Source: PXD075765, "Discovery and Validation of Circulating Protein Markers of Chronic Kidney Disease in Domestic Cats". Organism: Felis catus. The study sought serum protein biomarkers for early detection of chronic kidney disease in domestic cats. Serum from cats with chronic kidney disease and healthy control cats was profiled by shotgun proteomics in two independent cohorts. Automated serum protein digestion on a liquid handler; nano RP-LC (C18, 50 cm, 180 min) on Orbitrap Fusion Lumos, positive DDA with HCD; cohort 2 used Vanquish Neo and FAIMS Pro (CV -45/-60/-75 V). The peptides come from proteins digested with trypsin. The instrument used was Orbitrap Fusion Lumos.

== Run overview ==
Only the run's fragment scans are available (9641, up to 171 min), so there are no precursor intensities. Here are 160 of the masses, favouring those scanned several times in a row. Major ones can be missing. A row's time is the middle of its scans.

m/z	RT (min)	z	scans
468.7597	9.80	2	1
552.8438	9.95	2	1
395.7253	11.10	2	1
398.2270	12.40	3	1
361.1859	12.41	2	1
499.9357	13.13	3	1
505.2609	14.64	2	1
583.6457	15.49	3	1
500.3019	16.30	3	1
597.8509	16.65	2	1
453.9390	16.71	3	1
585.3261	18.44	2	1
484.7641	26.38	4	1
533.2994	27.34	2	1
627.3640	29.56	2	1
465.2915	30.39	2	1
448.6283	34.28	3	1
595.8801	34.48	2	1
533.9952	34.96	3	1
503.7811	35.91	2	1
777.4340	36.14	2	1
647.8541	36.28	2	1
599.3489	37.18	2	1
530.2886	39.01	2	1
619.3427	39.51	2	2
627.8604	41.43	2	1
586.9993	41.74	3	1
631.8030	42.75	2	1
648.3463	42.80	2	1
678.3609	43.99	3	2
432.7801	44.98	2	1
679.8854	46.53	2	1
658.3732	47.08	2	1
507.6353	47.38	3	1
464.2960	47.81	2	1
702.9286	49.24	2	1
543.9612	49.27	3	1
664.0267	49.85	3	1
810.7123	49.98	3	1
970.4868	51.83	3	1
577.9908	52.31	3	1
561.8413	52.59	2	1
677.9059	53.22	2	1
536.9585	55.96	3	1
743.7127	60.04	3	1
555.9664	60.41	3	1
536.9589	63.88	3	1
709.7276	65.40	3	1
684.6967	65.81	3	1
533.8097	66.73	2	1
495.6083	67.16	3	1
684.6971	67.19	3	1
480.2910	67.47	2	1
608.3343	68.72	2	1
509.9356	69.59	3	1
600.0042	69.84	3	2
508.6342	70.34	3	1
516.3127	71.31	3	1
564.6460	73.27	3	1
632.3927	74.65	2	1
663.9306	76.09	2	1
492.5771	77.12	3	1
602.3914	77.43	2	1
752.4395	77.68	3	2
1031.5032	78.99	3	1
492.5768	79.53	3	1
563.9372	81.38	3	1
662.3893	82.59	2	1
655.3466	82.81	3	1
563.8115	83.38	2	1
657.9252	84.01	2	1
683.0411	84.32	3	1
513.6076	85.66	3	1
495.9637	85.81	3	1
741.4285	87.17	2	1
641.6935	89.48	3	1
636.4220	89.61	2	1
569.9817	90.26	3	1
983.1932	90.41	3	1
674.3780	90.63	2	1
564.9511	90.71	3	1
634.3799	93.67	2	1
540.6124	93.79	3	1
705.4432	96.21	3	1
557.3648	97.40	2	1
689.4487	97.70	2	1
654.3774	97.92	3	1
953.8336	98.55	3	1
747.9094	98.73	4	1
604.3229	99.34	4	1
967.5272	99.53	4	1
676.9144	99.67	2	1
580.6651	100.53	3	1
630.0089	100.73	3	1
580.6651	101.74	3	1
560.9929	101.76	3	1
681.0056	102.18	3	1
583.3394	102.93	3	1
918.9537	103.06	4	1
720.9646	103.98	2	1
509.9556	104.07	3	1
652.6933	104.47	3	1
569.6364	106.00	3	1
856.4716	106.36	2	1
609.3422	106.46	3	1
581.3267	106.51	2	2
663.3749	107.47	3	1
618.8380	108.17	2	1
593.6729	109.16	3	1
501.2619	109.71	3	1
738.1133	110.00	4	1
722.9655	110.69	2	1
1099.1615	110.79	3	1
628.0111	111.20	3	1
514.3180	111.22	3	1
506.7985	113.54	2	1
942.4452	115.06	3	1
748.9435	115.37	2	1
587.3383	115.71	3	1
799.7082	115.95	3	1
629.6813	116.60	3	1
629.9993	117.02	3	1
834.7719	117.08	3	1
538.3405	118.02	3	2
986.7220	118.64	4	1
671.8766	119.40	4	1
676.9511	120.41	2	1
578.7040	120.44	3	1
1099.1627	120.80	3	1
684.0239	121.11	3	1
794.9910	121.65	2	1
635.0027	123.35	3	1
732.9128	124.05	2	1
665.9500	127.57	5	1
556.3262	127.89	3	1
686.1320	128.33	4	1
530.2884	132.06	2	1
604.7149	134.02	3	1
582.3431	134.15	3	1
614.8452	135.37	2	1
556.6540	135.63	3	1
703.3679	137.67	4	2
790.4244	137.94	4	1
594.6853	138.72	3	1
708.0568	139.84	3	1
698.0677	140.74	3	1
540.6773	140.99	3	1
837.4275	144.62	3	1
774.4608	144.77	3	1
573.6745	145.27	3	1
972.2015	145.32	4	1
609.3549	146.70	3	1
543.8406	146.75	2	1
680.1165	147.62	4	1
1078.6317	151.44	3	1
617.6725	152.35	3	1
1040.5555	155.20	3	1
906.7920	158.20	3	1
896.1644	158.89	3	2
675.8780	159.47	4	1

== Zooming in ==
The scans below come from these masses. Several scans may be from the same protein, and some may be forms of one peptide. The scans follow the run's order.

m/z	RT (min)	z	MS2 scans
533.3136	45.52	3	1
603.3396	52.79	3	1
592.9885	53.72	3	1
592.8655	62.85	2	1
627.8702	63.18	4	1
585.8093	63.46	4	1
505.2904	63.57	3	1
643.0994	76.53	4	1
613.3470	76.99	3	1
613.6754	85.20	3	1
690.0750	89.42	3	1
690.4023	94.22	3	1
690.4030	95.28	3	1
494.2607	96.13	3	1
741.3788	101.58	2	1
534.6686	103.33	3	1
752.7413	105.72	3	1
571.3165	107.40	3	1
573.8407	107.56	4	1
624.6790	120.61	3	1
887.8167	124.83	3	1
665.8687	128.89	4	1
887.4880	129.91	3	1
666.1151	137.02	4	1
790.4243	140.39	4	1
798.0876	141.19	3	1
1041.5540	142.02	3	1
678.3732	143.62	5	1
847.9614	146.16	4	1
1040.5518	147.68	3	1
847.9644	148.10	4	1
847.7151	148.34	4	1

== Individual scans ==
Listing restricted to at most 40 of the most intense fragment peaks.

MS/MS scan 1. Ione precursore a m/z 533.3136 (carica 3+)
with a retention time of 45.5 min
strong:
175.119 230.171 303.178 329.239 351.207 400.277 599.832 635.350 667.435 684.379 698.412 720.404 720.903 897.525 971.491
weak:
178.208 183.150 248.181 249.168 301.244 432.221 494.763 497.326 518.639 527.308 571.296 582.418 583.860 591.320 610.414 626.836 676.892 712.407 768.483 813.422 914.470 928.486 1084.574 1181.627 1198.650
Assignments:
| m/z | ion |
|---|---|
| 175.119 | y1 |
| 303.178 | y3 |
| 432.221 | y4 |
| 351.207 | y6++ |
| 494.763 | y9++ |
| 1198.650 | y11 |
| 599.832 | y11++ |
| 635.350 | y12++ |
| 329.239 | b1 |
| 400.277 | b2 |
| 497.326 | b3 |
| 610.414 | b4 |
| 667.435 | b5 |
| 768.483 | b6 |
| 897.525 | b7 |
| 583.860 | b9++ |
| 676.892 | b11++ |
| 712.407 | b12++ |
| 571.296 | y5-NH3 |
| 684.379 | y6-NH3 |
| 813.422 | y7-NH3 |
| 914.470 | y8-NH3 |
| 971.491 | y9-NH3 |
| 1084.574 | y10-NH3 |
| 1181.627 | y11-NH3 |
| 591.320 | y11-NH3++ |
| 626.836 | y12-NH3++ |
| 301.244 | a1 |
| 582.418 | a4 |
| 527.308 | p-H2O+++ |
| 230.171 | intact tag |
Best candidate: (tmt)-VAPLGTELREGAR
How sure: 99%

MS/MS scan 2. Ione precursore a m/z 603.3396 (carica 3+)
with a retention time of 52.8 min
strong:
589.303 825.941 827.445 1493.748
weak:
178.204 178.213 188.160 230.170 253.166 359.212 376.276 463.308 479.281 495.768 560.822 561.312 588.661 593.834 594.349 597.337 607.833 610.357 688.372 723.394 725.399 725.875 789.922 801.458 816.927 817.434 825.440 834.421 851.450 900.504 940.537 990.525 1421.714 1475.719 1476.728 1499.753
Assignments:
| m/z | ion |
|---|---|
| 376.276 | y1 |
| 463.308 | y2 |
| 594.349 | y3 |
| 723.394 | y4 |
| 851.450 | y5 |
| 560.822 | y7++ |
| 610.357 | y8++ |
| 725.399 | y10++ |
| 359.212 | b1 |
| 589.303 | b3 |
| 688.372 | b4 |
| 801.458 | b5 |
| 479.281 | b6++ |
| 607.833 | b8++ |
| 834.421 | y5-NH3 |
| 990.525 | y6-NH3 |
| 495.768 | y6-NH3++ |
| 940.537 | b6-NH3 |
| 561.312 | a3 |
| 597.337 | p-H2O+++ |
| 230.170 | intact tag |
Best candidate: (tmt)-ETEVLRQEMSK(tmt)
How sure: 99%

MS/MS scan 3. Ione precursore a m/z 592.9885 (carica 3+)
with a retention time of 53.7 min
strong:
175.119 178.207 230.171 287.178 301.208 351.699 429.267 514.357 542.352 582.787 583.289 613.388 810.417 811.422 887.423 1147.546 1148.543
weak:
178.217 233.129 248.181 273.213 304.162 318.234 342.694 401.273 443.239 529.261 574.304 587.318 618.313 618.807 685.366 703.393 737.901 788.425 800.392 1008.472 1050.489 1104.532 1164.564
Assignments:
| m/z | ion |
|---|---|
| 175.119 | y1 |
| 304.162 | y2 |
| 287.178 | y4++ |
| 351.699 | y5++ |
| 1164.564 | y9 |
| 582.787 | y9++ |
| 301.208 | b1 |
| 429.267 | b2 |
| 542.352 | b3 |
| 613.388 | b4 |
| 443.239 | y3-NH3 |
| 685.366 | y5-NH3 |
| 342.694 | y5-H2O++ |
| 800.392 | y6-NH3 |
| 887.423 | y7-NH3 |
| 1050.489 | y8-NH3 |
| 1147.546 | y9-NH3 |
| 273.213 | a1 |
| 401.273 | a2 |
| 514.357 | a3 |
| 587.318 | p-NH3+++ |
| 230.171 | intact tag |
| 583.289 | y9++ 13C |
| 1148.543 | y9-NH3 13C |
Best candidate: (tmt)-AQLAPYSDELRER
How sure: 99%

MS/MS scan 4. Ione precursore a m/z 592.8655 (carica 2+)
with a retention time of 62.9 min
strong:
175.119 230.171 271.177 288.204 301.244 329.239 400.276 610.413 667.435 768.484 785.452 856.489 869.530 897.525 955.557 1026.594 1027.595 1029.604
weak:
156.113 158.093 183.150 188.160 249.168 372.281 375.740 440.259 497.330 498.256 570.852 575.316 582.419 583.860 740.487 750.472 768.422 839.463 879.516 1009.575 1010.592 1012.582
Compared with scan 1, this peptide measures about 413.20 Da lighter. Shared peaks include that scan's b1, b2, b3, b4, b5, b6, b7 and y1. Moved by the same mass: scan 1's y11 to 785.452 (y7 here).
Assignments:
| m/z | ion |
|---|---|
| 175.119 | y1 |
| 288.204 | y2 |
| 575.316 | y5 |
| 785.452 | y7 |
| 856.489 | y8 |
| 329.239 | b1 |
| 400.276 | b2 |
| 497.330 | b3 |
| 610.413 | b4 |
| 667.435 | b5 |
| 768.484 | b6 |
| 897.525 | b7 |
| 158.093 | y1-NH3 |
| 271.177 | y2-NH3 |
| 768.422 | y7-NH3 |
| 839.463 | y8-NH3 |
| 750.472 | b6-H2O |
| 879.516 | b7-H2O |
| 301.244 | a1 |
| 372.281 | a2 |
| 582.419 | a4 |
| 740.487 | a6 |
| 869.530 | a7 |
| 583.860 | p-H2O++ |
| 498.256 | int(PLGTE) |
| 230.171 | intact tag |
Best candidate: (tmt)-VAPLGTELR
How sure: 99%

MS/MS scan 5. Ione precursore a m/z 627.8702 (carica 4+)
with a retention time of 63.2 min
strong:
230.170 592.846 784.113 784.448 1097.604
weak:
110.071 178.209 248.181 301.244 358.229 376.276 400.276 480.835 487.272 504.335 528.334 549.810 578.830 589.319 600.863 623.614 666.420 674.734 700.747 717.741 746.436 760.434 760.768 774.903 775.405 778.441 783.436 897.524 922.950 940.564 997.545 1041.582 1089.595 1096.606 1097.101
Assignments:
| m/z | ion |
|---|---|
| 376.276 | y1 |
| 504.335 | y2 |
| 480.835 | y4++ |
| 666.420 | y7++ |
| 674.734 | y11+++ |
| 358.229 | b1 |
| 487.272 | b2 |
| 589.319 | b6++ |
| 774.903 | b9++ |
| 623.614 | p-NH3++++ |
| 230.170 | intact tag |
| 775.405 | b9++ 13C |
Best candidate: (tmt)-QEMSK(tmt)DLEEVK(tmt)QK(tmt)
How sure: 99%

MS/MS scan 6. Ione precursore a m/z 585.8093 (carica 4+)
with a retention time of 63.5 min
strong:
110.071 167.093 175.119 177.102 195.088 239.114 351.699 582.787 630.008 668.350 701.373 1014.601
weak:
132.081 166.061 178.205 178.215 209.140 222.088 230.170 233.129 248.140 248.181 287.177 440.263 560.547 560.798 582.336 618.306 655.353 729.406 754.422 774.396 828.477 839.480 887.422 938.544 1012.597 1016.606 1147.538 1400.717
Compared with scan 3, the neutral mass is about 563.26 Da heavier. The peaks in common include scan 3's y1, y4++, y5++ and y9++.
Assignments:
| m/z | ion |
|---|---|
| 175.119 | y1 |
| 287.177 | y4++ |
| 351.699 | y5++ |
| 582.787 | y9++ |
| 618.306 | y10++ |
| 774.396 | y13++ |
| 630.008 | y16+++ |
| 668.350 | y17+++ |
| 701.373 | y18+++ |
| 560.547 | y19++++ |
| 239.114 | b2 |
| 887.422 | y7-NH3 |
| 1147.538 | y9-NH3 |
| 110.071 | H immonium |
| 560.798 | y19++++ 13C |
Best candidate: THVDALRAQLAPYSDELRER
How sure: 90%

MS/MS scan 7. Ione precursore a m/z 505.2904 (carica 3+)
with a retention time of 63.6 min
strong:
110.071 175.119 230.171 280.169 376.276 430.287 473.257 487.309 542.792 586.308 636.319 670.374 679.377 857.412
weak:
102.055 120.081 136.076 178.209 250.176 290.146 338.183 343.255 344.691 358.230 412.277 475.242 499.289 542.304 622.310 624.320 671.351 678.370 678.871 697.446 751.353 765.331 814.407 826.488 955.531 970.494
Assignments:
| m/z | ion |
|---|---|
| 175.119 | y1 |
| 290.146 | y2 |
| 280.169 | y4++ |
| 344.691 | y5++ |
| 542.792 | y9++ |
| 586.308 | y10++ |
| 343.255 | b1 |
| 430.287 | b2 |
| 697.446 | b5 |
| 826.488 | b6 |
| 955.531 | b7 |
| 670.374 | b10++ |
| 542.304 | y4-NH3 |
| 671.351 | y5-NH3 |
| 857.412 | y7-NH3 |
| 970.494 | y8-NH3 |
| 412.277 | b2-H2O |
| 499.289 | p-H2O+++ |
| 102.055 | E immonium |
| 230.171 | intact tag |
Best candidate: (tmt)-LSPLGEELRDR
How sure: 99%

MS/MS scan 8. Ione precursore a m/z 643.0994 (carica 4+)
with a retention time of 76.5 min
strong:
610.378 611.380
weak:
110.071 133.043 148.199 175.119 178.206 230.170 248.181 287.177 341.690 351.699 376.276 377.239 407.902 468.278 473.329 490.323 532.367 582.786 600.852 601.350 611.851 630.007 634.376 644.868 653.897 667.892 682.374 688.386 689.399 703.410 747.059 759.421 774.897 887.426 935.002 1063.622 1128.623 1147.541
Relative to scan 6, the neutral mass is about 229.16 Da heavier. The peaks in common include that scan's y1, y4++, y5++, y9++ and y16+++. Moved by the same mass: that scan's b2 to 468.278.
Assignments:
| m/z | ion |
|---|---|
| 175.119 | y1 |
| 287.177 | y4++ |
| 351.699 | y5++ |
| 582.786 | y9++ |
| 630.007 | y16+++ |
| 747.059 | y19+++ |
| 468.278 | b2 |
| 682.374 | b4 |
| 341.690 | b4++ |
| 407.902 | b9+++ |
| 667.892 | b10++ |
| 703.410 | b11++ |
| 887.426 | y7-NH3 |
| 1147.541 | y9-NH3 |
| 110.071 | H immonium |
| 230.170 | intact tag |
Best candidate: (tmt)-THVDALRAQLAPYSDELRER
How sure: 90%

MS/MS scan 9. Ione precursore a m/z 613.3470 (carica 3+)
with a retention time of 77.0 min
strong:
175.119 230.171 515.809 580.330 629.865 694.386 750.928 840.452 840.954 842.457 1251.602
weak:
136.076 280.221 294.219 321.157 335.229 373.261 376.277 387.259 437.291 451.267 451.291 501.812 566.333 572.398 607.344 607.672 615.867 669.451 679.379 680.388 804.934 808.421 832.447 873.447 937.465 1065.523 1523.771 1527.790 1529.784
Assignments:
| m/z | ion |
|---|---|
| 175.119 | y1 |
| 451.267 | y3 |
| 679.379 | y5 |
| 808.421 | y6 |
| 937.465 | y7 |
| 1065.523 | y8 |
| 1251.602 | y9 |
| 294.219 | b1++ |
| 387.259 | b2++ |
| 451.291 | b3++ |
| 515.809 | b4++ |
| 580.330 | b5++ |
| 629.865 | b6++ |
| 694.386 | b7++ |
| 750.928 | b8++ |
| 321.157 | y2-NH3 |
| 607.344 | p-H2O+++ |
| 607.672 | p-NH3+++ |
| 136.076 | Y immonium |
| 230.171 | intact tag |
Best candidate: (tmt)-K(tmt)WQEEVELYR
How sure: 99%

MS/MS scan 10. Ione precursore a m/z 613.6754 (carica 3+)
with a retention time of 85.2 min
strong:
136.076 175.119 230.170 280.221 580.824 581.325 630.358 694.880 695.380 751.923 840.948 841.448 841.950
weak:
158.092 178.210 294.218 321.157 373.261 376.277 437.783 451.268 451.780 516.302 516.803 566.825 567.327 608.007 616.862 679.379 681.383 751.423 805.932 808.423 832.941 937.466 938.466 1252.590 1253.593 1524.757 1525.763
Compared with scan 9, the neutral mass is about 0.99 Da heavier. Recurring here: scan 9's b1++, y1, y3, y5, y6 and y7. Moved by the same mass, divided by the ion's charge: that scan's b3++ to 451.780, b4++ to 516.302, b5++ to 580.824, b6++ to 630.358, b7++ to 694.880.
Assignments:
| m/z | ion |
|---|---|
| 175.119 | y1 |
| 451.268 | y3 |
| 679.379 | y5 |
| 808.423 | y6 |
| 937.466 | y7 |
| 1252.590 | y9 |
| 294.218 | b1++ |
| 451.780 | b3++ |
| 516.302 | b4++ |
| 580.824 | b5++ |
| 630.358 | b6++ |
| 694.880 | b7++ |
| 751.423 | b8++ |
| 158.092 | y1-NH3 |
| 321.157 | y2-NH3 |
| 136.076 | Y immonium |
| 230.170 | intact tag |
| 516.803 | b4++ 13C |
| 581.325 | b5++ 13C |
| 695.380 | b7++ 13C |
| 938.466 | y7 13C |
| 1253.593 | y9 13C |
Best candidate: (tmt)-K(tmt)WQ(deam)EEVELYR
How sure: 98%

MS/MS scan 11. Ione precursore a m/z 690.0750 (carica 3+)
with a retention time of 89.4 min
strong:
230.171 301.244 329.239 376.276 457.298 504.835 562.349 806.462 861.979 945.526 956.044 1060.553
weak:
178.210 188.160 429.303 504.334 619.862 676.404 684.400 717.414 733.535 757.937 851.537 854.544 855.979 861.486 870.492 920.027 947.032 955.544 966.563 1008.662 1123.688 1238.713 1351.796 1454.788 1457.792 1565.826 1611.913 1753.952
Assignments:
| m/z | ion |
|---|---|
| 376.276 | y1 |
| 733.535 | y2 |
| 1008.662 | y4 |
| 504.835 | y4++ |
| 1123.688 | y5 |
| 562.349 | y5++ |
| 1238.713 | y6 |
| 619.862 | y6++ |
| 1351.796 | y7 |
| 676.404 | y7++ |
| 757.937 | y8++ |
| 1611.913 | y9 |
| 806.462 | y9++ |
| 870.492 | y10++ |
| 329.239 | b1 |
| 457.298 | b2 |
| 717.414 | b4 |
| 945.526 | b6 |
| 1060.553 | b7 |
| 861.486 | y10-H2O++ |
| 861.979 | y10-NH3++ |
| 301.244 | a1 |
| 429.303 | a2 |
| 684.400 | p-NH3+++ |
| 230.171 | intact tag |
Best candidate: (tmt)-VQPYLDDFQK(tmt)K(tmt)
How sure: 99%

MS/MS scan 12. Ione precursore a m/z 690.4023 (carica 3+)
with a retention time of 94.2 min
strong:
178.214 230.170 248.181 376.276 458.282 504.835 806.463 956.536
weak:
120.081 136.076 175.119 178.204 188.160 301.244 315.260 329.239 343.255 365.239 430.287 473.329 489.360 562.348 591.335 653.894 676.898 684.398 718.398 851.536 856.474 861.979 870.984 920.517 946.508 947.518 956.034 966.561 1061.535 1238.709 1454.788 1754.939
Relative to scan 11, this peptide measures about 0.98 Da heavier. Recurring here: that scan's b1, y1, y4++, y5++, y6 and y9++. Moved by the same mass, divided by the ion's charge: that scan's b2 to 458.282, b4 to 718.398, b6 to 946.508, b7 to 1061.535, y10++ to 870.984.
Assignments:
| m/z | ion |
|---|---|
| 376.276 | y1 |
| 504.835 | y4++ |
| 562.348 | y5++ |
| 1238.709 | y6 |
| 806.463 | y9++ |
| 870.984 | y10++ |
| 329.239 | b1 |
| 458.282 | b2 |
| 718.398 | b4 |
| 946.508 | b6 |
| 1061.535 | b7 |
| 861.979 | y10-H2O++ |
| 301.244 | a1 |
| 430.287 | a2 |
| 684.398 | p-H2O+++ |
| 120.081 | F immonium |
| 136.076 | Y immonium |
| 230.170 | intact tag |
Best candidate: (tmt)-VQ(deam)PYLDDFQK(tmt)K(tmt)
How sure: 99%

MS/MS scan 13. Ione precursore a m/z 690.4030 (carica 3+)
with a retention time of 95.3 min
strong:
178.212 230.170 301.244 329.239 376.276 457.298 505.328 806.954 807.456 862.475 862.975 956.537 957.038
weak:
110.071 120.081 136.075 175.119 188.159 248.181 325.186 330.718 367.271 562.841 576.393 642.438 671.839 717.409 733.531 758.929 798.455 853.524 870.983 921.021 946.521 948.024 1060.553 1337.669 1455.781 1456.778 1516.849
The same precursor as scan 12. A modification may sit on another residue here, which would move the fragments between the two sites. The peaks in common include scan 12's b1, y1 and y10++.
Assignments:
| m/z | ion |
|---|---|
| 376.276 | y1 |
| 733.531 | y2 |
| 367.271 | y2++ |
| 505.328 | y4++ |
| 562.841 | y5++ |
| 806.954 | y9++ |
| 870.983 | y10++ |
| 329.239 | b1 |
| 457.298 | b2 |
| 717.409 | b4 |
| 1060.553 | b7 |
| 862.475 | y10-NH3++ |
| 301.244 | a1 |
| 120.081 | F immonium |
| 136.075 | Y immonium |
| 230.170 | intact tag |
| 807.456 | y9++ 13C |
| 862.975 | y10-NH3++ 13C |
Best candidate: (tmt)-VQPYLDDFQ(deam)K(tmt)K(tmt)
How sure: 98%

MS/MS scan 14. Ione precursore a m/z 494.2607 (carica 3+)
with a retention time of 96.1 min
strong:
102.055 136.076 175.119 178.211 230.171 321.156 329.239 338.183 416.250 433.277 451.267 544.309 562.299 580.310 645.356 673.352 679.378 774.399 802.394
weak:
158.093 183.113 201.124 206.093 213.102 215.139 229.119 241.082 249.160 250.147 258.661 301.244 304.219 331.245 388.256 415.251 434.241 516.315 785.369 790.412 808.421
Compared with scan 9, the neutral mass is about 357.26 Da lighter. Recurring here: that scan's y1, y3, y5 and y6.
Assignments:
| m/z | ion |
|---|---|
| 175.119 | y1 |
| 338.183 | y2 |
| 451.267 | y3 |
| 580.310 | y4 |
| 679.378 | y5 |
| 808.421 | y6 |
| 416.250 | b1 |
| 544.309 | b2 |
| 673.352 | b3 |
| 802.394 | b4 |
| 158.093 | y1-NH3 |
| 321.156 | y2-NH3 |
| 434.241 | y3-NH3 |
| 562.299 | y4-H2O |
| 790.412 | y6-H2O |
| 785.369 | b4-NH3 |
| 388.256 | a1 |
| 516.315 | a2 |
| 645.356 | a3 |
| 774.399 | a4 |
| 201.124 | int(EV-CO) |
| 229.119 | int(EV) |
| 102.055 | E immonium |
| 136.076 | Y immonium |
| 230.171 | intact tag |
Best candidate: (tmt)-WQEEVELYR
How sure: 99%

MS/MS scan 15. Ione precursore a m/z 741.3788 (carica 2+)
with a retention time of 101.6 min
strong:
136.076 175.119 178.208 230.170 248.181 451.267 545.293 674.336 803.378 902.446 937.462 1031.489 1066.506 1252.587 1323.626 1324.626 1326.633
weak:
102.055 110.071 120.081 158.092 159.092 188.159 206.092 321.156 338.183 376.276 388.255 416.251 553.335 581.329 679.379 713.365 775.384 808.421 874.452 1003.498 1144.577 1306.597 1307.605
Compared with scan 14, this peptide measures about 0.98 Da heavier. The peaks in common include that scan's b1, y1, y2, y3, y5 and y6. Shifted by that mass: scan 14's b2 to 545.293, b3 to 674.336, b4 to 803.378.
Assignments:
| m/z | ion |
|---|---|
| 175.119 | y1 |
| 338.183 | y2 |
| 451.267 | y3 |
| 679.379 | y5 |
| 808.421 | y6 |
| 937.462 | y7 |
| 1066.506 | y8 |
| 416.251 | b1 |
| 545.293 | b2 |
| 674.336 | b3 |
| 803.378 | b4 |
| 902.446 | b5 |
| 1031.489 | b6 |
| 1144.577 | b7 |
| 158.092 | y1-NH3 |
| 321.156 | y2-NH3 |
| 388.255 | a1 |
| 775.384 | a4 |
| 874.452 | a5 |
| 1003.498 | a6 |
| 102.055 | E immonium |
| 136.076 | Y immonium |
| 159.092 | W immonium |
| 230.170 | intact tag |
Best candidate: (tmt)-WQ(deam)EEVELYR
How sure: 99%

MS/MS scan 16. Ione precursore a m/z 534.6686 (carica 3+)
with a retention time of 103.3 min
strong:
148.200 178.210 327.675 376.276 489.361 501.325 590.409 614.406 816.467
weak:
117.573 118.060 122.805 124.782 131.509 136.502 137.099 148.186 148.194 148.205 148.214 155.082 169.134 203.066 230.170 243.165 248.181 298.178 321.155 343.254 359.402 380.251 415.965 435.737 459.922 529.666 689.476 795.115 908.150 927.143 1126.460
Assignments:
| m/z | ion |
|---|---|
| 376.276 | y1 |
| 489.361 | y2 |
| 590.409 | y3 |
| 689.476 | y4 |
| 343.254 | b1 |
| 501.325 | b3 |
| 614.406 | b4 |
| 816.467 | b6 |
| 203.066 | int(SD) |
| 298.178 | int(PVT) |
| 230.170 | intact tag |
Best candidate: (tmt)-LTGISDPVTIK(tmt)
How sure: 99%

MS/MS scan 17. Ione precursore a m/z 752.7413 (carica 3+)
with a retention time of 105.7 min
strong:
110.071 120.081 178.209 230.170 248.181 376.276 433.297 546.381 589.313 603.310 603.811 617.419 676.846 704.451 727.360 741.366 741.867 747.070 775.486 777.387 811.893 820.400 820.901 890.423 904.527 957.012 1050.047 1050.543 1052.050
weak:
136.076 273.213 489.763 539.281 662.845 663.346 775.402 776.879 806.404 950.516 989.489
Assignments:
| m/z | ion |
|---|---|
| 376.276 | y1 |
| 433.297 | y2 |
| 546.381 | y3 |
| 617.419 | y4 |
| 704.451 | y5 |
| 775.486 | y6 |
| 904.527 | y7 |
| 539.281 | b8++ |
| 603.310 | b9++ |
| 676.846 | b10++ |
| 741.366 | b11++ |
| 776.879 | b12++ |
| 820.400 | b13++ |
| 727.360 | b5-NH3 |
| 890.423 | b6-NH3 |
| 989.489 | b7-NH3 |
| 811.893 | b13-NH3++ |
| 747.070 | p-NH3+++ |
| 120.081 | F immonium |
| 136.076 | Y immonium |
| 230.170 | intact tag |
| 603.811 | b9++ 13C |
| 741.867 | b11++ 13C |
| 777.387 | b12++ 13C |
| 820.901 | b13++ 13C |
Best candidate: (tmt)-DGGREYVAQFEASALGK(tmt)
How sure: 99%

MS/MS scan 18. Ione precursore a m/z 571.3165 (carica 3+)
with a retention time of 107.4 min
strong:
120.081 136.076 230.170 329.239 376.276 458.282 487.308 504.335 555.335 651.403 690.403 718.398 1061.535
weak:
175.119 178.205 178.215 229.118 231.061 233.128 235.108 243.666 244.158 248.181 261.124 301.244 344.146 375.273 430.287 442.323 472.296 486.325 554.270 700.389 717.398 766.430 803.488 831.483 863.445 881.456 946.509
Against scan 12, the neutral mass is about 357.26 Da lighter. Shared peaks include scan 12's b1, b2, b4, b6, b7 and y1. Shifted by that mass: that scan's y6 to 881.456 (y5 here).
Assignments:
| m/z | ion |
|---|---|
| 376.276 | y1 |
| 504.335 | y2 |
| 651.403 | y3 |
| 766.430 | y4 |
| 881.456 | y5 |
| 329.239 | b1 |
| 458.282 | b2 |
| 555.335 | b3 |
| 718.398 | b4 |
| 831.483 | b5 |
| 946.509 | b6 |
| 1061.535 | b7 |
| 486.325 | y2-H2O |
| 487.308 | y2-NH3 |
| 244.158 | y2-NH3++ |
| 863.445 | y5-H2O |
| 700.389 | b4-H2O |
| 301.244 | a1 |
| 430.287 | a2 |
| 690.403 | a4 |
| 803.488 | a5 |
| 229.118 | int(LD) |
| 231.061 | int(DD) |
| 233.128 | int(PY-CO) |
| 261.124 | int(PY) |
| 344.146 | int(LDD) |
| 120.081 | F immonium |
| 136.076 | Y immonium |
| 230.170 | intact tag |
Best candidate: (tmt)-VQ(deam)PYLDDFQK(tmt)
How sure: 99%

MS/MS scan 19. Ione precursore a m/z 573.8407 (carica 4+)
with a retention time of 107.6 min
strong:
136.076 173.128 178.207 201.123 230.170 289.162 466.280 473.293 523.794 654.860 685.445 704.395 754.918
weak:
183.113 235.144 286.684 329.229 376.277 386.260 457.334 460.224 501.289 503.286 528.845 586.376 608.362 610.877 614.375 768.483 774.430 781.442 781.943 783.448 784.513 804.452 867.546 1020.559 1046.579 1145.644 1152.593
Assignments:
| m/z | ion |
|---|---|
| 289.162 | y3 |
| 466.280 | y7++ |
| 1046.579 | y8 |
| 523.794 | y8++ |
| 1145.644 | y9 |
| 654.860 | y10++ |
| 704.395 | y11++ |
| 754.918 | y12++ |
| 804.452 | y13++ |
| 457.334 | b2 |
| 286.684 | b3++ |
| 685.445 | b4 |
| 784.513 | b5 |
| 867.546 | b6-H2O |
| 173.128 | int(VT-CO) |
| 183.113 | int(VT-H2O) |
| 201.123 | int(VT) |
| 473.293 | int(K(tmt)D) |
| 586.376 | int(K(tmt)DL) |
| 136.076 | Y immonium |
| 230.170 | intact tag |
Best candidate: VK(tmt)DLVTVYVDAVK(tmt)DGGR
How sure: 99%

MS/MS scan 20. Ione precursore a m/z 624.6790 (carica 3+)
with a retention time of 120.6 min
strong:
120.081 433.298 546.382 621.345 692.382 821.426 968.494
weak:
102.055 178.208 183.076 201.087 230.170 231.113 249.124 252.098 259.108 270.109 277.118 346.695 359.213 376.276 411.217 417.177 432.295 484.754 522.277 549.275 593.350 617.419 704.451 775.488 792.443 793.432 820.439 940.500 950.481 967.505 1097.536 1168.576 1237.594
Against scan 17, the neutral mass is about 384.19 Da lighter. The peaks in common include that scan's y1, y2, y3, y4, y5 and y6.
Assignments:
| m/z | ion |
|---|---|
| 376.276 | y1 |
| 433.298 | y2 |
| 546.382 | y3 |
| 617.419 | y4 |
| 704.451 | y5 |
| 775.488 | y6 |
| 359.213 | b1 |
| 522.277 | b2 |
| 621.345 | b3 |
| 692.382 | b4 |
| 821.426 | b5 |
| 968.494 | b6 |
| 1097.536 | b7 |
| 1168.576 | b8 |
| 950.481 | b6-H2O |
| 1237.594 | b9-H2O |
| 593.350 | a3 |
| 793.432 | a5 |
| 940.500 | a6 |
| 201.087 | int(AQ(deam)) |
| 249.124 | int(Q(deam)F-CO) |
| 277.118 | int(Q(deam)F) |
| 102.055 | E immonium |
| 120.081 | F immonium |
| 230.170 | intact tag |
Best candidate: (tmt)-EYVAQ(deam)FEASALGK(tmt)
How sure: 99%

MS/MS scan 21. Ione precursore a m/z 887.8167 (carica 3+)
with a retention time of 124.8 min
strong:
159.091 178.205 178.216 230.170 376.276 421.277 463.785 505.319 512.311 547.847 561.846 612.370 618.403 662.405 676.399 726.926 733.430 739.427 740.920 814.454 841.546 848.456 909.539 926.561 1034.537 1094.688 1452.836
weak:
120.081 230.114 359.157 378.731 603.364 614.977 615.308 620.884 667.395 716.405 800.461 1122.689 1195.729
Assignments:
| m/z | ion |
|---|---|
| 376.276 | y1 |
| 505.319 | y2 |
| 618.403 | y3 |
| 733.430 | y4 |
| 848.456 | y5 |
| 1034.537 | y6 |
| 378.731 | b4++ |
| 926.561 | b6 |
| 463.785 | b6++ |
| 512.311 | b7++ |
| 1122.689 | b8 |
| 561.846 | b8++ |
| 612.370 | b9++ |
| 676.399 | b10++ |
| 740.920 | b11++ |
| 814.454 | b12++ |
| 716.405 | y4-NH3 |
| 739.427 | b4-NH3 |
| 909.539 | b6-NH3 |
| 603.364 | b9-H2O++ |
| 667.395 | b10-H2O++ |
| 1094.688 | a8 |
| 230.114 | int(TQ) |
| 359.157 | int(TQE) |
| 120.081 | F immonium |
| 159.091 | W immonium |
| 230.170 | intact tag |
Best candidate: (tmt)-LREQIGPVTQEFWDN(deam)LEK(tmt)
How sure: 99%

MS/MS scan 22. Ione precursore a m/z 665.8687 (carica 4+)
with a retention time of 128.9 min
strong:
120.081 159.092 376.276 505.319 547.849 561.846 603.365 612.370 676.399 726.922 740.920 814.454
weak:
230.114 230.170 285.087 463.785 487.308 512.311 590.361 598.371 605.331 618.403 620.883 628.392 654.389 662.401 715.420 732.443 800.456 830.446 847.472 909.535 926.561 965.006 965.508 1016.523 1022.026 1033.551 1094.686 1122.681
Relative to scan 21, this peptide measures about 0.98 Da lighter. The peaks in common include scan 21's b8++, b9++, b10++, b11++, b12++, y1, y2 and y3. Shifted by that mass: that scan's y4 to 732.443, y5 to 847.472, y6 to 1033.551.
Assignments:
| m/z | ion |
|---|---|
| 376.276 | y1 |
| 505.319 | y2 |
| 618.403 | y3 |
| 732.443 | y4 |
| 847.472 | y5 |
| 1033.551 | y6 |
| 628.392 | b3 |
| 926.561 | b6 |
| 463.785 | b6++ |
| 512.311 | b7++ |
| 1122.681 | b8 |
| 561.846 | b8++ |
| 612.370 | b9++ |
| 676.399 | b10++ |
| 740.920 | b11++ |
| 814.454 | b12++ |
| 965.006 | b14++ |
| 1022.026 | b15++ |
| 487.308 | y2-H2O |
| 715.420 | y4-NH3 |
| 830.446 | y5-NH3 |
| 1016.523 | y6-NH3 |
| 909.535 | b6-NH3 |
| 603.365 | b9-H2O++ |
| 1094.686 | a8 |
| 230.114 | int(TQ) |
| 120.081 | F immonium |
| 159.092 | W immonium |
| 230.170 | intact tag |
| 965.508 | b14++ 13C |
Best candidate: (tmt)-LREQIGPVTQEFWDNLEK(tmt)
How sure: 99%

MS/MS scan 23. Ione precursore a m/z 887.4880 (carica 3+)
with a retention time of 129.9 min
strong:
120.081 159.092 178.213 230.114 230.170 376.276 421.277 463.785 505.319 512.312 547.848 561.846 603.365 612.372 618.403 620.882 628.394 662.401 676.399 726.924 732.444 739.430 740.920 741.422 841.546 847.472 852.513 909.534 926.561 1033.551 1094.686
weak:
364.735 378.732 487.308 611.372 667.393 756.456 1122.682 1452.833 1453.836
Same neutral mass as scan 22, at another charge. The peaks in common include scan 22's b10++, b11++, y1, y2, y3, y4, y5 and y6.
Assignments:
| m/z | ion |
|---|---|
| 376.276 | y1 |
| 505.319 | y2 |
| 618.403 | y3 |
| 732.444 | y4 |
| 847.472 | y5 |
| 1033.551 | y6 |
| 628.394 | b3 |
| 756.456 | b4 |
| 378.732 | b4++ |
| 926.561 | b6 |
| 463.785 | b6++ |
| 512.312 | b7++ |
| 1122.682 | b8 |
| 561.846 | b8++ |
| 612.372 | b9++ |
| 676.399 | b10++ |
| 740.920 | b11++ |
| 487.308 | y2-H2O |
| 611.372 | b3-NH3 |
| 739.430 | b4-NH3 |
| 852.513 | b5-NH3 |
| 909.534 | b6-NH3 |
| 603.365 | b9-H2O++ |
| 667.393 | b10-H2O++ |
| 1094.686 | a8 |
| 230.114 | int(TQ) |
| 120.081 | F immonium |
| 159.092 | W immonium |
| 230.170 | intact tag |
| 741.422 | b11++ 13C |
Best candidate: (tmt)-LREQIGPVTQEFWDNLEK(tmt)
How sure: 99%

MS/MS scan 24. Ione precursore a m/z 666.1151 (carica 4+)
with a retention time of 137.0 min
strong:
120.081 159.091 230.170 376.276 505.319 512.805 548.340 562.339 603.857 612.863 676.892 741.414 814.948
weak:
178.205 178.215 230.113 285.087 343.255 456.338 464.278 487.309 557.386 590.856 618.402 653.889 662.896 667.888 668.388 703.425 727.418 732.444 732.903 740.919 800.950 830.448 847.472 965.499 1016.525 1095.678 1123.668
Same neutral mass as scan 21, in a different charge state, but 12 min later. A modification may sit on another residue here, which would move the fragments between the two sites. The peaks in common include that scan's y1, y2 and y3.
Assignments:
| m/z | ion |
|---|---|
| 376.276 | y1 |
| 505.319 | y2 |
| 618.402 | y3 |
| 732.444 | y4 |
| 847.472 | y5 |
| 343.255 | b1 |
| 464.278 | b6++ |
| 512.805 | b7++ |
| 1123.668 | b8 |
| 562.339 | b8++ |
| 612.863 | b9++ |
| 676.892 | b10++ |
| 741.414 | b11++ |
| 814.948 | b12++ |
| 965.499 | b14++ |
| 487.309 | y2-H2O |
| 830.448 | y5-NH3 |
| 1016.525 | y6-NH3 |
| 603.857 | b9-H2O++ |
| 667.888 | b10-H2O++ |
| 732.903 | b11-NH3++ |
| 1095.678 | a8 |
| 230.113 | int(TQ) |
| 120.081 | F immonium |
| 159.091 | W immonium |
| 230.170 | intact tag |
| 668.388 | b10-H2O++ 13C |
Best candidate: (tmt)-LREQ(deam)IGPVTQEFWDNLEK(tmt)
How sure: 90%

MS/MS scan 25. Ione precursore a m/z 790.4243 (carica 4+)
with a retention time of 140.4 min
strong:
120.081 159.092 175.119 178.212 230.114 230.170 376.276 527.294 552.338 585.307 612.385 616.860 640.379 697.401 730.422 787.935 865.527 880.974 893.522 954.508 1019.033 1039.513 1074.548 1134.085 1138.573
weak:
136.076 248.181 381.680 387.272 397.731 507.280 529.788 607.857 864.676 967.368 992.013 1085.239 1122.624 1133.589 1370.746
Assignments:
| m/z | ion |
|---|---|
| 175.119 | y1 |
| 387.272 | y3 |
| 552.338 | y7++ |
| 616.860 | y8++ |
| 730.422 | y10++ |
| 787.935 | y11++ |
| 880.974 | y12++ |
| 954.508 | y13++ |
| 1019.033 | y14++ |
| 1133.589 | y16++ |
| 527.294 | b4 |
| 640.379 | b5 |
| 697.401 | b6 |
| 397.731 | b7++ |
| 893.522 | b8 |
| 1122.624 | b10 |
| 607.857 | y8-H2O++ |
| 1074.548 | y15-NH3++ |
| 612.385 | a5 |
| 865.527 | a8 |
| 230.114 | int(TQ) |
| 120.081 | F immonium |
| 159.092 | W immonium |
| 230.170 | intact tag |
| 1134.085 | y16++ 13C |
Best candidate: LREQIGPVTQEFWDNLEK(tmt)ETEVLR
How sure: 99%

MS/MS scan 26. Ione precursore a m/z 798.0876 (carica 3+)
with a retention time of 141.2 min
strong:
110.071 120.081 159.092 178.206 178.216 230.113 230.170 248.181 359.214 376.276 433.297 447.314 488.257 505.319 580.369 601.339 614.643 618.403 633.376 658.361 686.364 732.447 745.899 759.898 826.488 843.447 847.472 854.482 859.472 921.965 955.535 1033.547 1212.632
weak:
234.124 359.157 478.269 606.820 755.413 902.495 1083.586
Compared with scan 21, the neutral mass is about 269.19 Da lighter. Recurring here: scan 21's y1, y2 and y3.
Assignments:
| m/z | ion |
|---|---|
| 376.276 | y1 |
| 505.319 | y2 |
| 618.403 | y3 |
| 732.447 | y4 |
| 847.472 | y5 |
| 1033.547 | y6 |
| 359.214 | b1 |
| 488.257 | b2 |
| 601.339 | b3 |
| 658.361 | b4 |
| 755.413 | b5 |
| 854.482 | b6 |
| 955.535 | b7 |
| 1083.586 | b8 |
| 1212.632 | b9 |
| 826.488 | a6 |
| 230.113 | int(TQ) |
| 359.157 | int(TQE) |
| 120.081 | F immonium |
| 159.092 | W immonium |
| 230.170 | intact tag |
Best candidate: (tmt)-EQ(deam)IGPVTQEFWDNLEK(tmt)
How sure: 99%

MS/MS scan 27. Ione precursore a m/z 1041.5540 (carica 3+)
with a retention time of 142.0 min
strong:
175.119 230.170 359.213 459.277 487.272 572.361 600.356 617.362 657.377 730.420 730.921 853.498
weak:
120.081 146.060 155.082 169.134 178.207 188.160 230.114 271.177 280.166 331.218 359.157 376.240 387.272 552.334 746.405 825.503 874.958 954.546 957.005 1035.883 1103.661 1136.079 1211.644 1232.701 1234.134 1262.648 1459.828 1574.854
Compared with scan 25, the neutral mass is about 36.03 Da lighter. Shared peaks include that scan's y1, y3, y7++ and y10++.
Assignments:
| m/z | ion |
|---|---|
| 175.119 | y1 |
| 387.272 | y3 |
| 617.362 | y5 |
| 746.405 | y6 |
| 1103.661 | y7 |
| 552.334 | y7++ |
| 1232.701 | y8 |
| 1459.828 | y10 |
| 730.420 | y10++ |
| 1574.854 | y11 |
| 359.213 | b1 |
| 487.272 | b2 |
| 600.356 | b3 |
| 657.377 | b4 |
| 853.498 | b6 |
| 954.546 | b7 |
| 1211.644 | b9 |
| 271.177 | y2-NH3 |
| 331.218 | a1 |
| 459.277 | a2 |
| 572.361 | a3 |
| 825.503 | a6 |
| 1035.883 | p-NH3+++ |
| 155.082 | int(GP) |
| 230.114 | int(TQ) |
| 359.157 | int(TQE) |
| 120.081 | F immonium |
| 230.170 | intact tag |
| 730.921 | y10++ 13C |
Best candidate: (tmt)-EQIGPVTQEFW(kyn)DNLEK(tmt)ETEVLR
How sure: 85%

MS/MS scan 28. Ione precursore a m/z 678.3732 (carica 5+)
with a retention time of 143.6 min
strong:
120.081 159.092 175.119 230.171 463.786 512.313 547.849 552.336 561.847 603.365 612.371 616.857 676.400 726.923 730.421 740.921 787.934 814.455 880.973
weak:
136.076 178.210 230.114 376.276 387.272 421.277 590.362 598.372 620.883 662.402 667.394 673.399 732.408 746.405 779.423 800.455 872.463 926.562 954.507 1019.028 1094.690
Against scan 25, this peptide measures about 229.16 Da heavier. The peaks in common include scan 25's y3, y7++, y8++, y10++, y11++, y12++, y13++ and y14++. Moved by the same mass, divided by the ion's charge: scan 25's b6 to 926.562, b7++ to 512.313.
Assignments:
| m/z | ion |
|---|---|
| 175.119 | y1 |
| 387.272 | y3 |
| 746.405 | y6 |
| 552.336 | y7++ |
| 616.857 | y8++ |
| 673.399 | y9++ |
| 730.421 | y10++ |
| 787.934 | y11++ |
| 880.973 | y12++ |
| 954.507 | y13++ |
| 1019.028 | y14++ |
| 926.562 | b6 |
| 463.786 | b6++ |
| 512.313 | b7++ |
| 561.847 | b8++ |
| 612.371 | b9++ |
| 676.400 | b10++ |
| 740.921 | b11++ |
| 814.455 | b12++ |
| 779.423 | y11-NH3++ |
| 872.463 | y12-NH3++ |
| 603.365 | b9-H2O++ |
| 667.394 | b10-H2O++ |
| 732.408 | b11-NH3++ |
| 230.114 | int(TQ) |
| 120.081 | F immonium |
| 159.092 | W immonium |
| 230.171 | intact tag |
Best candidate: (tmt)-LREQIGPVTQEFWDNLEK(tmt)ETEVLR
How sure: 99%

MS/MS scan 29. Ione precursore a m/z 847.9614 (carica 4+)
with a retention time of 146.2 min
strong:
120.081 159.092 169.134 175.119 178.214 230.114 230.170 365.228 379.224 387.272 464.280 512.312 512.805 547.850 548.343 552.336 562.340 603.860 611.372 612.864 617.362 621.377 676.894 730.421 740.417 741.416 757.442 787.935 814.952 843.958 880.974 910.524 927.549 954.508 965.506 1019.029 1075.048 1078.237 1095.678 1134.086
Compared with scan 28, this peptide measures about 0.99 Da heavier. Shared peaks include that scan's y1, y3, y7++, y10++, y11++, y12++, y13++ and y14++. Moved by the same mass, divided by the ion's charge: scan 28's b6 to 927.549, b6++ to 464.280, b7++ to 512.805, b8++ to 562.340, b9++ to 612.864.
Assignments:
| m/z | ion |
|---|---|
| 175.119 | y1 |
| 387.272 | y3 |
| 617.362 | y5 |
| 552.336 | y7++ |
| 730.421 | y10++ |
| 787.935 | y11++ |
| 880.974 | y12++ |
| 954.508 | y13++ |
| 1019.029 | y14++ |
| 757.442 | b4 |
| 379.224 | b4++ |
| 927.549 | b6 |
| 464.280 | b6++ |
| 512.805 | b7++ |
| 562.340 | b8++ |
| 612.864 | b9++ |
| 676.894 | b10++ |
| 741.416 | b11++ |
| 814.952 | b12++ |
| 965.506 | b14++ |
| 611.372 | b3-NH3 |
| 740.417 | b4-NH3 |
| 910.524 | b6-NH3 |
| 603.860 | b9-H2O++ |
| 230.114 | int(TQ) |
| 120.081 | F immonium |
| 159.092 | W immonium |
| 230.170 | intact tag |
Best candidate: (tmt)-LREQ(deam)IGPVTQEFWDNLEK(tmt)ETEVLR
How sure: 98%

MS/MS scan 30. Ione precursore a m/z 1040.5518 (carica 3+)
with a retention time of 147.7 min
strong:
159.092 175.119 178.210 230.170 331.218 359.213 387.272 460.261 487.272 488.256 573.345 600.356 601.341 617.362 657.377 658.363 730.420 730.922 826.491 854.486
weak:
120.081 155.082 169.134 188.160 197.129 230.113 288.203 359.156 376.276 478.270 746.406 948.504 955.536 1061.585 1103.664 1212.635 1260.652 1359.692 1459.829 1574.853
Compared with scan 29, the neutral mass is about 269.18 Da lighter. The peaks in common include that scan's y1, y3, y5 and y10++. Moved by the same mass: scan 29's b4 to 488.256 (b2 here), b6 to 658.363 (b4 here).
Assignments:
| m/z | ion |
|---|---|
| 175.119 | y1 |
| 288.203 | y2 |
| 387.272 | y3 |
| 617.362 | y5 |
| 746.406 | y6 |
| 1103.664 | y7 |
| 1459.829 | y10 |
| 730.420 | y10++ |
| 1574.853 | y11 |
| 359.213 | b1 |
| 488.256 | b2 |
| 601.341 | b3 |
| 658.363 | b4 |
| 854.486 | b6 |
| 955.536 | b7 |
| 1212.635 | b9 |
| 1359.692 | b10 |
| 331.218 | a1 |
| 460.261 | a2 |
| 573.345 | a3 |
| 826.491 | a6 |
| 155.082 | int(GP) |
| 169.134 | int(PV-CO) |
| 197.129 | int(PV) |
| 230.113 | int(TQ) |
| 359.156 | int(TQE) |
| 120.081 | F immonium |
| 159.092 | W immonium |
| 230.170 | intact tag |
| 730.922 | y10++ 13C |
Best candidate: (tmt)-EQ(deam)IGPVTQEFWDNLEK(tmt)ETEVLR
How sure: 95%

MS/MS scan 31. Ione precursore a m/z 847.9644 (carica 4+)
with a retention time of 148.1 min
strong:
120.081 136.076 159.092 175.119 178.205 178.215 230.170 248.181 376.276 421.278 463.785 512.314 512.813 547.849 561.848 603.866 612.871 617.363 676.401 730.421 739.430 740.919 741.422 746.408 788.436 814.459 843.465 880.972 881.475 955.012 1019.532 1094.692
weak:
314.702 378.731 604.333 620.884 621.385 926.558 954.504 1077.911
Assignments:
| m/z | ion |
|---|---|
| 175.119 | y1 |
| 617.363 | y5 |
| 746.408 | y6 |
| 730.421 | y10++ |
| 880.972 | y12++ |
| 954.504 | y13++ |
| 314.702 | b3++ |
| 378.731 | b4++ |
| 926.558 | b6 |
| 463.785 | b6++ |
| 512.314 | b7++ |
| 561.848 | b8++ |
| 676.401 | b10++ |
| 740.919 | b11++ |
| 814.459 | b12++ |
| 881.475 | b18+++ |
| 739.430 | b4-NH3 |
| 603.866 | b9-NH3++ |
| 843.465 | p-NH3++++ |
| 120.081 | F immonium |
| 159.092 | W immonium |
| 230.170 | intact tag |
| 512.813 | b7++ 13C |
| 741.422 | b11++ 13C |
| 955.012 | y13++ 13C |
Best candidate: (tmt)-LREQIGPVTQEFWDNLEK(tmt)ETEVLR as its M+1 isotope
How sure: 90%

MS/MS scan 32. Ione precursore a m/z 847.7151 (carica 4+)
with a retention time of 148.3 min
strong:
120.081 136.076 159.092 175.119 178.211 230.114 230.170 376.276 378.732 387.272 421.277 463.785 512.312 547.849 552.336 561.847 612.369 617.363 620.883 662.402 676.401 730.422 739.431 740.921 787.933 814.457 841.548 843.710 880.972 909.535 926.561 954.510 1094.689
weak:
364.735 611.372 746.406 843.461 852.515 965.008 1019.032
Same neutral mass as scan 28, at another charge, but 5 min later. The peaks in common include scan 28's y3, y6, y7++, y10++, y11++, y12++, y13++ and y14++.
Assignments:
| m/z | ion |
|---|---|
| 175.119 | y1 |
| 387.272 | y3 |
| 617.363 | y5 |
| 746.406 | y6 |
| 552.336 | y7++ |
| 730.422 | y10++ |
| 787.933 | y11++ |
| 880.972 | y12++ |
| 954.510 | y13++ |
| 1019.032 | y14++ |
| 378.732 | b4++ |
| 926.561 | b6 |
| 463.785 | b6++ |
| 512.312 | b7++ |
| 561.847 | b8++ |
| 612.369 | b9++ |
| 676.401 | b10++ |
| 740.921 | b11++ |
| 814.457 | b12++ |
| 965.008 | b14++ |
| 611.372 | b3-NH3 |
| 739.431 | b4-NH3 |
| 852.515 | b5-NH3 |
| 909.535 | b6-NH3 |
| 843.461 | p-NH3++++ |
| 230.114 | int(TQ) |
| 120.081 | F immonium |
| 159.092 | W immonium |
| 230.170 | intact tag |
| 843.710 | p-NH3++++ 13C |
Best candidate: (tmt)-LREQIGPVTQEFWDNLEK(tmt)ETEVLR
How sure: 99%

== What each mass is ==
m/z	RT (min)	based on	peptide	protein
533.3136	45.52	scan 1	(tmt)-VAPLGTELREGAR	APOA1
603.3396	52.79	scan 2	(tmt)-ETEVLRQEMSK(tmt)	APOA1
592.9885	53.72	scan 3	(tmt)-AQLAPYSDELRER	APOA1
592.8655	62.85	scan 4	(tmt)-VAPLGTELR	APOA1
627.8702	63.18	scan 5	(tmt)-QEMSK(tmt)DLEEVK(tmt)QK(tmt)	APOA1
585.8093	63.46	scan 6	THVDALRAQLAPYSDELRER	APOA1
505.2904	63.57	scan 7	(tmt)-LSPLGEELRDR	APOA1
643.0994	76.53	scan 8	(tmt)-THVDALRAQLAPYSDELRER	APOA1
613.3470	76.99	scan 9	(tmt)-K(tmt)WQEEVELYR	APOA1
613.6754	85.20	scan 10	(tmt)-K(tmt)WQ(deam)EEVELYR	APOA1
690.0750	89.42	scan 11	(tmt)-VQPYLDDFQK(tmt)K(tmt)	APOA1
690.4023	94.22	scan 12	(tmt)-VQ(deam)PYLDDFQK(tmt)K(tmt)	APOA1
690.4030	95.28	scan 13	(tmt)-VQPYLDDFQ(deam)K(tmt)K(tmt)	APOA1
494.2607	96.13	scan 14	(tmt)-WQEEVELYR	APOA1
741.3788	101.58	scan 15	(tmt)-WQ(deam)EEVELYR	APOA1
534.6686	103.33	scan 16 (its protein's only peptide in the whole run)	(tmt)-LTGISDPVTIK(tmt)	OLFM1 (rests on one peptide)
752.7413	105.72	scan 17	(tmt)-DGGREYVAQFEASALGK(tmt)	APOA1
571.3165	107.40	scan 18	(tmt)-VQ(deam)PYLDDFQK(tmt)	APOA1
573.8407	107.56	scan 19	VK(tmt)DLVTVYVDAVK(tmt)DGGR	APOA1
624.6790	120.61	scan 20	(tmt)-EYVAQ(deam)FEASALGK(tmt)	APOA1
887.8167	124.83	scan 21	(tmt)-LREQIGPVTQEFWDN(deam)LEK(tmt)	APOA1
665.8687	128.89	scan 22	(tmt)-LREQIGPVTQEFWDNLEK(tmt)	APOA1
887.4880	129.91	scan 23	(tmt)-LREQIGPVTQEFWDNLEK(tmt)	APOA1
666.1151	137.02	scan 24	(tmt)-LREQ(deam)IGPVTQEFWDNLEK(tmt)	APOA1
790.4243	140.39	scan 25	LREQIGPVTQEFWDNLEK(tmt)ETEVLR	APOA1
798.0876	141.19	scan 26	(tmt)-EQ(deam)IGPVTQEFWDNLEK(tmt)	APOA1
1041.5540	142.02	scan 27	(tmt)-EQIGPVTQEFW(kyn)DNLEK(tmt)ETEVLR	APOA1
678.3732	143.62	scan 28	(tmt)-LREQIGPVTQEFWDNLEK(tmt)ETEVLR	APOA1
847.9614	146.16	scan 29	(tmt)-LREQ(deam)IGPVTQEFWDNLEK(tmt)ETEVLR	APOA1
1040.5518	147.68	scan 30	(tmt)-EQ(deam)IGPVTQEFWDNLEK(tmt)ETEVLR	APOA1
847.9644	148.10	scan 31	(tmt)-LREQIGPVTQEFWDNLEK(tmt)ETEVLR as its M+1 isotope	APOA1
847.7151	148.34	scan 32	(tmt)-LREQIGPVTQEFWDNLEK(tmt)ETEVLR	APOA1

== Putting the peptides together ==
- Scans 1, 2, 3, 4, 5, 6, 7, 8, 9, 10, 11, 12, 13, 14, 15, 17, 18, 19, 20, 21, 22, 23, 24, 25, 26, 27, 28, 29, 30, 31 and 32: 18 peptides of Apolipoprotein A-I (APOA1, A0ABI7YH13). These scans cover residues 84-113, 133-189, 192-204, 214-224 and 227-246 of its 316 residues.